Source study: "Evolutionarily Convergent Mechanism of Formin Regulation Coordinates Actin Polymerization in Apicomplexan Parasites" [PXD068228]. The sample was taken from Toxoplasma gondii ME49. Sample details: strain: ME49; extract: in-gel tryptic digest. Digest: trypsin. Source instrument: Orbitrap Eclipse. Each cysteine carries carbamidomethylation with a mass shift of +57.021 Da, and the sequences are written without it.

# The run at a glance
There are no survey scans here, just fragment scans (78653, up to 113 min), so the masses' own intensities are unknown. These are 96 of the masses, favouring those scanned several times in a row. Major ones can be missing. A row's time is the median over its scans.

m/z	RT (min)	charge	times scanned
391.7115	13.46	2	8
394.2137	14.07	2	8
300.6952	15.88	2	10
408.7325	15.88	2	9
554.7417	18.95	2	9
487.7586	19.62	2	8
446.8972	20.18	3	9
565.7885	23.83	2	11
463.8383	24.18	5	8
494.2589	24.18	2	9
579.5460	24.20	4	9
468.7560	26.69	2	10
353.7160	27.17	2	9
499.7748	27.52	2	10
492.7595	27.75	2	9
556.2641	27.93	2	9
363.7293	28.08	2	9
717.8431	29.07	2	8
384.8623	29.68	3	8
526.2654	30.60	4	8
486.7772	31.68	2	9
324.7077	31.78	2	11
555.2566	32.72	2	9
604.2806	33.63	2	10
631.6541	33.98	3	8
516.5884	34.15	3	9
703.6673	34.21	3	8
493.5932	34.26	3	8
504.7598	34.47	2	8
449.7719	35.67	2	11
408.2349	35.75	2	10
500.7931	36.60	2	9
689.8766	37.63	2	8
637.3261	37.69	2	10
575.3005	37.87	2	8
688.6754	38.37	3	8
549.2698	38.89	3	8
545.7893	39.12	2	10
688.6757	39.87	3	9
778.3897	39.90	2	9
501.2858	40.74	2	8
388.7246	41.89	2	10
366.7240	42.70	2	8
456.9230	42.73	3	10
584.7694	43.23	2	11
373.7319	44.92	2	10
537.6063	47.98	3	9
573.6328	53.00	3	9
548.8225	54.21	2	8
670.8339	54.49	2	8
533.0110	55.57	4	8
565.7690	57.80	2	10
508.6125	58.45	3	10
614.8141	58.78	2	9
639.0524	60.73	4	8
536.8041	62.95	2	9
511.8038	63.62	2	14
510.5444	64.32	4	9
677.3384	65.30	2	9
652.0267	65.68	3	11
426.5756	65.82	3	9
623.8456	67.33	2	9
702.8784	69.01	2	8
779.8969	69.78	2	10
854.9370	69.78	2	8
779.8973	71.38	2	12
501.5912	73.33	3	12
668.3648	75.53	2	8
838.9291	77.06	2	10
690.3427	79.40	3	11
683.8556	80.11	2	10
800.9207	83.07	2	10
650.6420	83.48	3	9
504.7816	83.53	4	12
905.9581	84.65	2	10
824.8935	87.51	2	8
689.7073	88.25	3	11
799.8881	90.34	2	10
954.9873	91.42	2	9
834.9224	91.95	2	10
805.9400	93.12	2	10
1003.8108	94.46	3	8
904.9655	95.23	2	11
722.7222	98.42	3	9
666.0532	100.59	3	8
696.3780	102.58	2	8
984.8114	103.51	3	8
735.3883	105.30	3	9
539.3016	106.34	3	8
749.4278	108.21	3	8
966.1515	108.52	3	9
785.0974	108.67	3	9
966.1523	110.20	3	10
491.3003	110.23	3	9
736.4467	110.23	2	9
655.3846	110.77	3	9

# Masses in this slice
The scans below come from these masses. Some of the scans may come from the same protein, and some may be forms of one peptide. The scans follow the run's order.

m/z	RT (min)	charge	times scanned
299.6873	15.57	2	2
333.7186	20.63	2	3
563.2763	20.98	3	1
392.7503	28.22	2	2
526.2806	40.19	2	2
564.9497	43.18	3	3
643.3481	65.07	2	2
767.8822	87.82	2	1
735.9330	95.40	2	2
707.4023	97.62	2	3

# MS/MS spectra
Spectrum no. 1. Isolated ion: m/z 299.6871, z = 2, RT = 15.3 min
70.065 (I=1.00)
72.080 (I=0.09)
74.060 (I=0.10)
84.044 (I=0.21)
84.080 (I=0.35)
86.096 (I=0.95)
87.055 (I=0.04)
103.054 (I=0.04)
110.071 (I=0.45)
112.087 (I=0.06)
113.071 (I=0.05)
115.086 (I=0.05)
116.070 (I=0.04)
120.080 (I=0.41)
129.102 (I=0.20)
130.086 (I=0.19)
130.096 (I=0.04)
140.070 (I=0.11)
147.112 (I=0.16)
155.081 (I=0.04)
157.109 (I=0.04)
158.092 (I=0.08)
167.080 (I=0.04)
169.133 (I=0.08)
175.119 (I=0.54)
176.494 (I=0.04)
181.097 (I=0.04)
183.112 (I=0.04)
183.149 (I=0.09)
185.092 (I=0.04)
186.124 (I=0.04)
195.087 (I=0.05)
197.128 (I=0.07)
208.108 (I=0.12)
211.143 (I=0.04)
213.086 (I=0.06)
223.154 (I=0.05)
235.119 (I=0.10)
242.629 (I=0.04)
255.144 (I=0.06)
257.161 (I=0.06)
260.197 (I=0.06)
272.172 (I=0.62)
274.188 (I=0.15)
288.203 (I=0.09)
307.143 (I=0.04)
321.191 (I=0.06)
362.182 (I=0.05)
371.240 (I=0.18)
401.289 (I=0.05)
Marked peaks: no ion series assigned
Candidate: unknown

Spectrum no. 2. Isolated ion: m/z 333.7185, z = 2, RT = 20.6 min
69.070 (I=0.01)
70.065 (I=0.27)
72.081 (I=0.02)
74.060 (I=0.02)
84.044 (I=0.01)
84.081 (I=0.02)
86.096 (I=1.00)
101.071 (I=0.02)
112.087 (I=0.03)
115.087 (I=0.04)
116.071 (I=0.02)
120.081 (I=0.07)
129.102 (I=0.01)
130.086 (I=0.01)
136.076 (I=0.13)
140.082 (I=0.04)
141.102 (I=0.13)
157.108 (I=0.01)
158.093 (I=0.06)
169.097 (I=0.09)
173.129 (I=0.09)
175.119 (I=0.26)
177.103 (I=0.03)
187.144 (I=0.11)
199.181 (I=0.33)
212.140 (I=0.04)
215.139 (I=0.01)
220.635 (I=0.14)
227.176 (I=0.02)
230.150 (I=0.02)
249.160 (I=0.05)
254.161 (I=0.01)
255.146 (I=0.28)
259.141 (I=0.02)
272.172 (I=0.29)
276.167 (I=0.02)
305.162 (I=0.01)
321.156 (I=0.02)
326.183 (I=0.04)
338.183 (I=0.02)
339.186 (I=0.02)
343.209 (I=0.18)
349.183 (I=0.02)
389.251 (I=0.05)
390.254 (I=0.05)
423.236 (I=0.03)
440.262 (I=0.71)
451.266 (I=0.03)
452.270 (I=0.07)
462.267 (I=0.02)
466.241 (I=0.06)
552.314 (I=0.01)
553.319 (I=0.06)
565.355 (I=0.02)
Marked peaks: no ion series assigned
Candidate: no peptide assigned

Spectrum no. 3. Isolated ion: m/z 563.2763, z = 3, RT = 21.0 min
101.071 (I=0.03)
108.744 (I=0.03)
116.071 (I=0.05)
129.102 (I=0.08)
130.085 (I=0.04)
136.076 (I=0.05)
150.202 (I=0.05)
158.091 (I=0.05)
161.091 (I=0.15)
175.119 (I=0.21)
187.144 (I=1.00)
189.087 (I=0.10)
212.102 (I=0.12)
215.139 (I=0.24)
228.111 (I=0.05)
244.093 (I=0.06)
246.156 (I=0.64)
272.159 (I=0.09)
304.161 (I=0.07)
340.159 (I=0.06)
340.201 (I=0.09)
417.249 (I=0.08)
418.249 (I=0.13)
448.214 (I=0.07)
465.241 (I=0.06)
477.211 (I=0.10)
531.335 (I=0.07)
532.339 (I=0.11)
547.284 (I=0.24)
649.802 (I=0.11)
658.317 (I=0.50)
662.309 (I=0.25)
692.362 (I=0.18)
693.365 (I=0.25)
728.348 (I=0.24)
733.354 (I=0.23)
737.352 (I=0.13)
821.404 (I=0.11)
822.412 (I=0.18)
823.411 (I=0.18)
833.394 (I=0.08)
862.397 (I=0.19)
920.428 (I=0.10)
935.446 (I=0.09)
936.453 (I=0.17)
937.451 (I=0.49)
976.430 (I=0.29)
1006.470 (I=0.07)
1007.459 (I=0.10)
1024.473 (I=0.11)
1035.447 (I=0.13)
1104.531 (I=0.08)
Marked peaks: 158.091 -> y1-NH3+, 175.119 -> y1+, 187.144 -> a2+, 212.102 -> int PN, 215.139 -> b2+, 244.093 -> int NE, 246.156 -> y2+, 272.159 -> b3+, 340.201 -> int PNK, 547.284 -> y5+, 649.802 -> y12-NH3++, 658.317 -> y12++, 662.309 -> y6+, 728.348 -> y14-H2O++, 733.354 -> y7+, 737.352 -> y14++, 862.397 -> y8+, 976.430 -> y9+, 1104.531 -> y10+
Candidate: TLGTPNKNEADSVDAR 90%
Protein: DNA topoisomerase (TGME49_264450, A0A125YU26)

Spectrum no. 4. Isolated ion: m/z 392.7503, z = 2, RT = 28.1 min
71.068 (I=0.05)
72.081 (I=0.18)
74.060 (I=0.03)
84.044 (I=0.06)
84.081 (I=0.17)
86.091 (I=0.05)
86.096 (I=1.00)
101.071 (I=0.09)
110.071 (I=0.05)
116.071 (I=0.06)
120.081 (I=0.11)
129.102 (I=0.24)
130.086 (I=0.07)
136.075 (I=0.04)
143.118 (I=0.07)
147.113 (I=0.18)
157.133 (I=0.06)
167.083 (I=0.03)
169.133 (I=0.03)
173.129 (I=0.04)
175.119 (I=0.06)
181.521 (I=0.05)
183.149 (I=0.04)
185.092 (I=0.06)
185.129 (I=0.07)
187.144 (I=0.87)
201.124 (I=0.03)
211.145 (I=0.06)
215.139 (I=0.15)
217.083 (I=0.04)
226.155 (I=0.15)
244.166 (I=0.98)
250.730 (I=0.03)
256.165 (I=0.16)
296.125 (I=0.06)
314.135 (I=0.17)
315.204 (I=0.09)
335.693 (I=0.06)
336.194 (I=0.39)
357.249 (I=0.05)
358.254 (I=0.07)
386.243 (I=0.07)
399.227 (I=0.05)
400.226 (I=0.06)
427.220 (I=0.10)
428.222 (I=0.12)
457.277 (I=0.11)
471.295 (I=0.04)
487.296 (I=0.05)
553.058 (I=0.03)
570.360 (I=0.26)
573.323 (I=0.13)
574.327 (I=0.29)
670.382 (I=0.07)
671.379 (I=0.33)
Marked peaks: 74.060 -> a1+, 84.081 -> Imm-K-NH3, 86.096 -> Imm-L/I, 129.102 -> y1-H2O+, 130.086 -> y1-NH3+, 147.113 -> y1+, 157.133 -> int LA-CO, 185.129 -> int LA, 187.144 -> a2+, 215.139 -> b2+, 226.155 -> y2-H2O+, 244.166 -> y2+, 256.165 -> int LAA, 315.204 -> y3+, 386.243 -> y4+, 457.277 -> y5+, 570.360 -> y6+
Candidate: TLLAAAPK 99%
Protein: L-lactate dehydrogenase (MDH, A0A125YSM5)
Probable second peptide in the scan: IPSELPK [z=2] - 211.145 -> b2+, 357.249 -> y3+, 427.220 -> b4+, 573.323 -> y5+, 670.382 -> y6+

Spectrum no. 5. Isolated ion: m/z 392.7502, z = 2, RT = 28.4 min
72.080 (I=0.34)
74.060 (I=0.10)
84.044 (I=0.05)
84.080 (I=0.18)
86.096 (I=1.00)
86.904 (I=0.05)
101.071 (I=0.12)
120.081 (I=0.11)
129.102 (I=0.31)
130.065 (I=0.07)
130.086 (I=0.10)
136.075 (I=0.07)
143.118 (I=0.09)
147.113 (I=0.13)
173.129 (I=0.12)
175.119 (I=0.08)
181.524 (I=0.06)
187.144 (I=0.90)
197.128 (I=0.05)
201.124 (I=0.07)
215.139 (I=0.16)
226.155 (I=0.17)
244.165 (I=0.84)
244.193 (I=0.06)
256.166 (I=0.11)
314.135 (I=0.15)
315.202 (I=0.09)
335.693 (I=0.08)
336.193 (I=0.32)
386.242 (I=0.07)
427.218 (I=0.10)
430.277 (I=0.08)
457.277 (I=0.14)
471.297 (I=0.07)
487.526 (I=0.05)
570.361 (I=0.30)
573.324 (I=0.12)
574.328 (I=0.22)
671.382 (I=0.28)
Same precursor as scan 4 and at about the same time. Shared peaks include scan 4's b2+, y1+, y2+, y3+, y4+, y5+ and y6+.
Marked peaks: 74.060 -> a1+, 84.080 -> Imm-K-NH3, 86.096 -> Imm-L/I, 129.102 -> y1-H2O+, 130.086 -> y1-NH3+, 147.113 -> y1+, 187.144 -> a2+, 197.128 -> b2-H2O+, 215.139 -> b2+, 226.155 -> y2-H2O+, 244.165 -> y2+, 256.166 -> int LAA, 315.202 -> y3+, 386.242 -> y4+, 457.277 -> y5+, 570.361 -> y6+
Candidate: TLLAAAPK 99%
Protein: L-lactate dehydrogenase (MDH, A0A125YSM5)

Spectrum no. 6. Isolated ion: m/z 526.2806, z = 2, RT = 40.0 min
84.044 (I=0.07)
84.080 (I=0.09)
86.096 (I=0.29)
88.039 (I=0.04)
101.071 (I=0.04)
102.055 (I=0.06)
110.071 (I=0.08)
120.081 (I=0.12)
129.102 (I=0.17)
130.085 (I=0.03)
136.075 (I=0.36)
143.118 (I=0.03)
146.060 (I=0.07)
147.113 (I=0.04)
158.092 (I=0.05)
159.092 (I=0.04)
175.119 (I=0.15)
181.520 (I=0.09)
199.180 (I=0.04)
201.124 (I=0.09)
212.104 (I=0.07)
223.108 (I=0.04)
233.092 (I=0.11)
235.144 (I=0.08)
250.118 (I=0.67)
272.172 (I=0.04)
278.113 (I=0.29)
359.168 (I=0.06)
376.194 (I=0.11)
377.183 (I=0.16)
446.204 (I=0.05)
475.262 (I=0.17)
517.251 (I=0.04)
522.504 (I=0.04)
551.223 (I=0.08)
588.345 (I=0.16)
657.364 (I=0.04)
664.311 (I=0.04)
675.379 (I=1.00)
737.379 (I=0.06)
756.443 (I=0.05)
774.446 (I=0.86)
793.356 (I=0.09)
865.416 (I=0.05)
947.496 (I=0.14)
Marked peaks: 86.096 -> Imm-L/I, 136.075 -> Imm-Y, 158.092 -> y1-NH3+, 175.119 -> y1+, 201.124 -> int SL, 250.118 -> a2+, 278.113 -> b2+, 359.168 -> b3-H2O+, 376.194 -> y3+, 377.183 -> b3+, 446.204 -> b4-H2O+, 475.262 -> y4+, 588.345 -> y5+, 657.364 -> y6-H2O+, 675.379 -> y6+, 756.443 -> y7-H2O+, 774.446 -> y7+
Candidate: NYVSLVSNR 99%
Protein: DNA topoisomerase (TGME49_264450, A0A125YU26)

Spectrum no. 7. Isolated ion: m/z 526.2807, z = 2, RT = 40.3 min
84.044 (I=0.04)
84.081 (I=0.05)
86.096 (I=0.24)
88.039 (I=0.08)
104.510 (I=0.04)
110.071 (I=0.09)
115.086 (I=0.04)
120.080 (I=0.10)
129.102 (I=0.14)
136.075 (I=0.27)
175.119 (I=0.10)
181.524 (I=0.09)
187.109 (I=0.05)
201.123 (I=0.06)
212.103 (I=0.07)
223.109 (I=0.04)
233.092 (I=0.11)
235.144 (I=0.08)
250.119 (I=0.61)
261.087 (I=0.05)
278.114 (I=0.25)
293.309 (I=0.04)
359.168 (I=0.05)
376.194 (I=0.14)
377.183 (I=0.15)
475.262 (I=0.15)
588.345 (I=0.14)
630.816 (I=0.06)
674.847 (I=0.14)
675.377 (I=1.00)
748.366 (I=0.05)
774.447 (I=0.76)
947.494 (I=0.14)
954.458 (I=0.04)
Same precursor as scan 6 and at about the same time. Recurring here: that scan's b2+, b3+, y1+, y3+, y4+, y5+, y6+ and y7+.
Marked peaks: 86.096 -> Imm-L/I, 136.075 -> Imm-Y, 175.119 -> y1+, 187.109 -> int VS, 201.123 -> int SL, 250.119 -> a2+, 261.087 -> b2-NH3+, 278.114 -> b2+, 359.168 -> b3-H2O+, 376.194 -> y3+, 377.183 -> b3+, 475.262 -> y4+, 588.345 -> y5+, 675.377 -> y6+, 774.447 -> y7+
Candidate: NYVSLVSNR 99%
Protein: DNA topoisomerase (TGME49_264450, A0A125YU26)

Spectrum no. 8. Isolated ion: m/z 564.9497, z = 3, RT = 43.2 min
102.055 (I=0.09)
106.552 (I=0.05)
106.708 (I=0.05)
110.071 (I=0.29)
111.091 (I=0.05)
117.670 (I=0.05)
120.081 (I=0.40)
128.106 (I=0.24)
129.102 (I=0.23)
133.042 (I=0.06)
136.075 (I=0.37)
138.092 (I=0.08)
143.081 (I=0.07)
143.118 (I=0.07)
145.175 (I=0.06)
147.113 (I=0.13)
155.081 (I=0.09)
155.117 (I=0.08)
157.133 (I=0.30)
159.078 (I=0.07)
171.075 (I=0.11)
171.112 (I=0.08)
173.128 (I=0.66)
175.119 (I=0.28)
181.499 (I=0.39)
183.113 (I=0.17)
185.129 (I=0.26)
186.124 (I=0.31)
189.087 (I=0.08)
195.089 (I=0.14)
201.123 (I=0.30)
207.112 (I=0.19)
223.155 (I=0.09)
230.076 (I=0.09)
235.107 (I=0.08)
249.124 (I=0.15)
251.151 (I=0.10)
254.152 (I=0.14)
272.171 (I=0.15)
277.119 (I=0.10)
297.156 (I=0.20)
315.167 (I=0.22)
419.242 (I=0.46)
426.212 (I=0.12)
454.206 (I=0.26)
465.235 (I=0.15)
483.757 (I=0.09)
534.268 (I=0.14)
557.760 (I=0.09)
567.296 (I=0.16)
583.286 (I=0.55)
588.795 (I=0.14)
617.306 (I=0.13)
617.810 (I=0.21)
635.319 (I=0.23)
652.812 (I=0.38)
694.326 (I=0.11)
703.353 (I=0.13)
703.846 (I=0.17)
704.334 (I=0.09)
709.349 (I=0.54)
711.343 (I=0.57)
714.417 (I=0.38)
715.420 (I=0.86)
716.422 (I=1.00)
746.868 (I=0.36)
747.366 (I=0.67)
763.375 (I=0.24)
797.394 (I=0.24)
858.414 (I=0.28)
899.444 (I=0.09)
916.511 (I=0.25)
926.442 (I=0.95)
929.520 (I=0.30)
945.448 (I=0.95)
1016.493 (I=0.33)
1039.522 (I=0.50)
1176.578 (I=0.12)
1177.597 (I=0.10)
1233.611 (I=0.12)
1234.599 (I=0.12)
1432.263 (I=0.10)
Marked peaks: 110.071 -> Imm-H, 120.081 -> Imm-F, 136.075 -> Imm-Y, 173.128 -> a2+, 175.119 -> y1+, 183.113 -> b2-H2O+, 201.123 -> b2+, 272.171 -> y2+, 419.242 -> y3+, 534.268 -> y4+, 588.795 -> y9++, 617.306 -> y10++, 635.319 -> y5+, 652.812 -> y11++, 703.353 -> y12++, 711.343 -> b13++, 746.868 -> y13++, 763.375 -> y6+, 797.394 -> y14++, 926.442 -> y7+, 1039.522 -> y8+, 1176.578 -> y9+, 1233.611 -> y10+
Candidate: VTSTAGHIYQTDFPR 99%
Protein: DNA topoisomerase (TGME49_264450, A0A125YU26)

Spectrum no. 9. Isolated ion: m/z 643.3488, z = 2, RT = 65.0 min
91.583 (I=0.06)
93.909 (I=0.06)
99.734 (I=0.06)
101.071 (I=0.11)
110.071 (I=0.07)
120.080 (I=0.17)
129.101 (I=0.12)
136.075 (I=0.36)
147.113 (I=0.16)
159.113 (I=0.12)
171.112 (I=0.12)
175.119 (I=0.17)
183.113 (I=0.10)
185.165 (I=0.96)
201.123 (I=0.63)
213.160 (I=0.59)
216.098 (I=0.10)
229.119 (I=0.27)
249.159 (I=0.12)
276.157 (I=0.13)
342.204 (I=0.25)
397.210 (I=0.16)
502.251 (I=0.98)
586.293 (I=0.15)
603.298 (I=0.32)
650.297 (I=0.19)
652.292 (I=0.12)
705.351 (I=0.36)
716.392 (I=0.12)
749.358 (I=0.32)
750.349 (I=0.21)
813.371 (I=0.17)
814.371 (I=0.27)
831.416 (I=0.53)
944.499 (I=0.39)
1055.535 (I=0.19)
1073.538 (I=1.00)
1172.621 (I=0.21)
Marked peaks: 129.101 -> y1-H2O+, 147.113 -> y1+, 185.165 -> a2+, 201.123 -> int VE-CO, 213.160 -> b2+, 229.119 -> int VE, 276.157 -> y2+, 342.204 -> b3+, 502.251 -> y4+, 603.298 -> y5+, 716.392 -> y6+, 814.371 -> y7-NH3+, 831.416 -> y7+, 944.499 -> y8+, 1055.535 -> y9-H2O+, 1073.538 -> y9+, 1172.621 -> y10+
Candidate: IVELDLTPEEK 99%
Protein: L-lactate dehydrogenase (MDH, A0A125YSM5)

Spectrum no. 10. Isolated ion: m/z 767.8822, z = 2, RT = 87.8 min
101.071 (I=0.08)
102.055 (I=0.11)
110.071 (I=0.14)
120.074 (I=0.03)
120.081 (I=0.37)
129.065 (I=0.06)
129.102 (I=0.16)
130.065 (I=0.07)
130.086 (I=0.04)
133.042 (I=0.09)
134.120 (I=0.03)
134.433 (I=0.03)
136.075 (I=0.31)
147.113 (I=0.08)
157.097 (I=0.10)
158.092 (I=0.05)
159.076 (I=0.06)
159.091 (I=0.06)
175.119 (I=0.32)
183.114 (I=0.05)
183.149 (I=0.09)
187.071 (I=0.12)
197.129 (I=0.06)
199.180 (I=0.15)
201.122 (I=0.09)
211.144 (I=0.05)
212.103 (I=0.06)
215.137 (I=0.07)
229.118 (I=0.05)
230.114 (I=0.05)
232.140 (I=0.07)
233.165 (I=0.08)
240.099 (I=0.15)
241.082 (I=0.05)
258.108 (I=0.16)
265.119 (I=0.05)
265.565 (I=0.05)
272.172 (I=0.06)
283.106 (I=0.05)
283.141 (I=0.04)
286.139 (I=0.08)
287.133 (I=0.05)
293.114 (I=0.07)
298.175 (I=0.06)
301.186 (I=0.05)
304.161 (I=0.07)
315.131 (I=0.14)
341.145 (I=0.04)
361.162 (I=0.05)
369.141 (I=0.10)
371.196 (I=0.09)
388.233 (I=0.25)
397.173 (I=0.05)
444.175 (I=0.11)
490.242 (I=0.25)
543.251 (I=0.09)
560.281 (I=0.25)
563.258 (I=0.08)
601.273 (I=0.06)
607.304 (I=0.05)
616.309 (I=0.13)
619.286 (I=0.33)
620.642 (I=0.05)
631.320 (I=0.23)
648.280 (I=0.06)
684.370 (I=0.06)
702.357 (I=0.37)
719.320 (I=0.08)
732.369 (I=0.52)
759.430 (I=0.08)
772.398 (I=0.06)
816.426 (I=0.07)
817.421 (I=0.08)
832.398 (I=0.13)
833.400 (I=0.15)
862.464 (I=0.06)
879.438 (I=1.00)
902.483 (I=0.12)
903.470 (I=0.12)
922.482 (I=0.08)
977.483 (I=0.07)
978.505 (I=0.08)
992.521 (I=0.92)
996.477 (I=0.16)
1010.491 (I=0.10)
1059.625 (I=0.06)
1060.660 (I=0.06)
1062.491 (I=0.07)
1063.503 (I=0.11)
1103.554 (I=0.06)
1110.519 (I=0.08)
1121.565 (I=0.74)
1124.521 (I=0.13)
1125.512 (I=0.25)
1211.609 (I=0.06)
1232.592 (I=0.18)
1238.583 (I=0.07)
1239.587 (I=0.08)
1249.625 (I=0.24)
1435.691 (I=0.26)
Marked peaks: 101.071 -> Imm-Q, 102.055 -> Imm-E, 120.081 -> Imm-F, 129.102 -> a2+, 157.097 -> b2+, 158.092 -> y1-NH3+, 159.076 -> int GE-CO, 159.091 -> Imm-W, 175.119 -> y1+, 187.071 -> int GE, 230.114 -> int EQ-CO, 240.099 -> int EQ-H2O, 258.108 -> int EQ, 286.139 -> b3+, 287.133 -> y2-NH3+, 304.161 -> y2+, 315.131 -> int GEQ, 371.196 -> int QEL, 397.173 -> b4-NH3+, 444.175 -> int GEQE, 490.242 -> y3+, 601.273 -> y4-H2O+, 616.309 -> y9-H2O++, 619.286 -> y4+, 732.369 -> y5+, 879.438 -> y6+, 992.521 -> y7+, 1103.554 -> y8-H2O+, 1121.565 -> y8+, 1232.592 -> y9-NH3+, 1249.625 -> y9+, 1435.691 -> y11+
Candidate: VGEQELFLEWER 99%
Protein: DNA topoisomerase (TGME49_264450, A0A125YU26)

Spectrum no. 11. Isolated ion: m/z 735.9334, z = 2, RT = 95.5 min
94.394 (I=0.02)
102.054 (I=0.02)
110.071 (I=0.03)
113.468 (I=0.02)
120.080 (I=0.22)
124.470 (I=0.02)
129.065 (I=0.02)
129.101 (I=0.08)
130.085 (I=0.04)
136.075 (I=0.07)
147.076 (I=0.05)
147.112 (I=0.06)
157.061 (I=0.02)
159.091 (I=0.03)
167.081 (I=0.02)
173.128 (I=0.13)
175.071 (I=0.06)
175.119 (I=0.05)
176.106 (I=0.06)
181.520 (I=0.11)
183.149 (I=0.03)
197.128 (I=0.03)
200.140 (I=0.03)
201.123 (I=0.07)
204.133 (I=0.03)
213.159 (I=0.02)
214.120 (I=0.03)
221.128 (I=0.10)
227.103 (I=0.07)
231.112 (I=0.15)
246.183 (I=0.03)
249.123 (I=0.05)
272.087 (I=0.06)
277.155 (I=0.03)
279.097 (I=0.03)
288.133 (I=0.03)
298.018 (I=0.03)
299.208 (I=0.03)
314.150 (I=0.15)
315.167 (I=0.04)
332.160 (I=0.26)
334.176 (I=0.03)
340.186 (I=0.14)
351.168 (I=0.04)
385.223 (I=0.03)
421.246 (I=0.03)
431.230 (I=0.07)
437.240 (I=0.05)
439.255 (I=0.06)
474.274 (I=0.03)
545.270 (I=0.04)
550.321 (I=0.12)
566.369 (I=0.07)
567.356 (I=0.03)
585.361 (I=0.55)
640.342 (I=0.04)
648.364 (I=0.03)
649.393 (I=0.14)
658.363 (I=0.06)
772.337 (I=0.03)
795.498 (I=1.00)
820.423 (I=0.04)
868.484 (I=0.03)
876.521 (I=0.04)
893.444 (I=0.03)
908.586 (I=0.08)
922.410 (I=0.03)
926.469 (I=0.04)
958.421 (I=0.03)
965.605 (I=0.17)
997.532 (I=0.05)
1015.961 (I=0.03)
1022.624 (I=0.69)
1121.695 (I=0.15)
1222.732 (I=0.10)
Marked peaks: 102.054 -> Imm-E, 120.080 -> Imm-F, 129.101 -> y1-H2O+, 130.085 -> y1-NH3+, 147.112 -> y1+, 173.128 -> int TV-CO, 201.123 -> int TV, 213.159 -> int LV, 214.120 -> int VGG, 221.128 -> a2+, 227.103 -> int PE, 231.112 -> b2-H2O+, 246.183 -> y2+, 249.123 -> b2+, 315.167 -> int TVGG, 332.160 -> b3-H2O+, 340.186 -> int LPE, 431.230 -> b4-H2O+, 437.240 -> int PLPE, 439.255 -> int PELV, 545.270 -> b6-H2O+, 550.321 -> int PLPEL, 567.356 -> y5-H2O+, 585.361 -> y5+, 649.393 -> int PLPELV, 795.498 -> y7+, 908.586 -> y8+, 965.605 -> y9+, 1022.624 -> y10+, 1121.695 -> y11+, 1222.732 -> y12+
Candidate: FTTVGGIPLPELVK 99%
Protein: L-lactate dehydrogenase (MDH, A0A125YSM5)

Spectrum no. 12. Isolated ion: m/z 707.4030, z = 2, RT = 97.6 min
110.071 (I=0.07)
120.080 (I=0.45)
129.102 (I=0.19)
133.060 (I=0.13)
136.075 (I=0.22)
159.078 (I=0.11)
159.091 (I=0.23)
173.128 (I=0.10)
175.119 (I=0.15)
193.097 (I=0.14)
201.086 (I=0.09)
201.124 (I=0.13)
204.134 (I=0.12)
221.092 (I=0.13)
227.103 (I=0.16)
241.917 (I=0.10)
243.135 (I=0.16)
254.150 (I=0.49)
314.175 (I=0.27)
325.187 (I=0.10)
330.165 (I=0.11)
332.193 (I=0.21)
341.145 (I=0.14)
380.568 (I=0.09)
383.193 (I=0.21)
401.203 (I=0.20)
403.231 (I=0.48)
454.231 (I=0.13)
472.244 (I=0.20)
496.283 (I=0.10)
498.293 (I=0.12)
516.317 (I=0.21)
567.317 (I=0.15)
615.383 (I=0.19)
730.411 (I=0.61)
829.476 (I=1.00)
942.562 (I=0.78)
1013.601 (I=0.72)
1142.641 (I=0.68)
Marked peaks: 129.102 -> y1-H2O+, 159.078 -> b2+, 173.128 -> int SI-CO, 201.086 -> int EA, 201.124 -> int SI, 204.134 -> y2+, 243.135 -> int IE, 254.150 -> b3-H2O+, 330.165 -> int SIE, 332.193 -> y3+, 383.193 -> b4-H2O+, 401.203 -> b4+, 403.231 -> y4+, 454.231 -> b5-H2O+, 472.244 -> b5+, 498.293 -> y10-H2O++, 516.317 -> y5+, 567.317 -> b6-H2O+, 615.383 -> y6+, 730.411 -> y7+, 829.476 -> y8+, 942.562 -> y9+, 1013.601 -> y10+, 1142.641 -> y11+
Candidate: ASIEALVDVIAQGK 99%
Protein: DNA topoisomerase (TGME49_264450, A0A125YU26)

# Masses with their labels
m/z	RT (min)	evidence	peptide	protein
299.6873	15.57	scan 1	no label	-
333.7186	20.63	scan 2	no label	-
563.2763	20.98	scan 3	TLGTPNKNEADSVDAR	DNA topoisomerase (A0A125YU26)
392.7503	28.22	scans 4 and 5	TLLAAAPK	MDH
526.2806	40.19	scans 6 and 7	NYVSLVSNR	DNA topoisomerase (A0A125YU26)
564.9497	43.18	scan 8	VTSTAGHIYQTDFPR	DNA topoisomerase (A0A125YU26)
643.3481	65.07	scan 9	IVELDLTPEEK	MDH
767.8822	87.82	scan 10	VGEQELFLEWER	DNA topoisomerase (A0A125YU26)
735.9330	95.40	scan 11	FTTVGGIPLPELVK	MDH
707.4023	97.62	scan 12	ASIEALVDVIAQGK	DNA topoisomerase (A0A125YU26)

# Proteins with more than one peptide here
- Scans 3, 6, 7, 8, 10 and 12: 5 peptides of DNA topoisomerase (TGME49_264450, A0A125YU26). These scans cover residues 55-69, 165-180, 248-259, 524-532 and 561-574 of its 852 residues.
- Scans 4, 5, 9 and 11: 3 peptides of L-lactate dehydrogenase (MDH, A0A125YSM5). These scans cover residues 381-394, 480-490 and 502-509 of its 511 residues.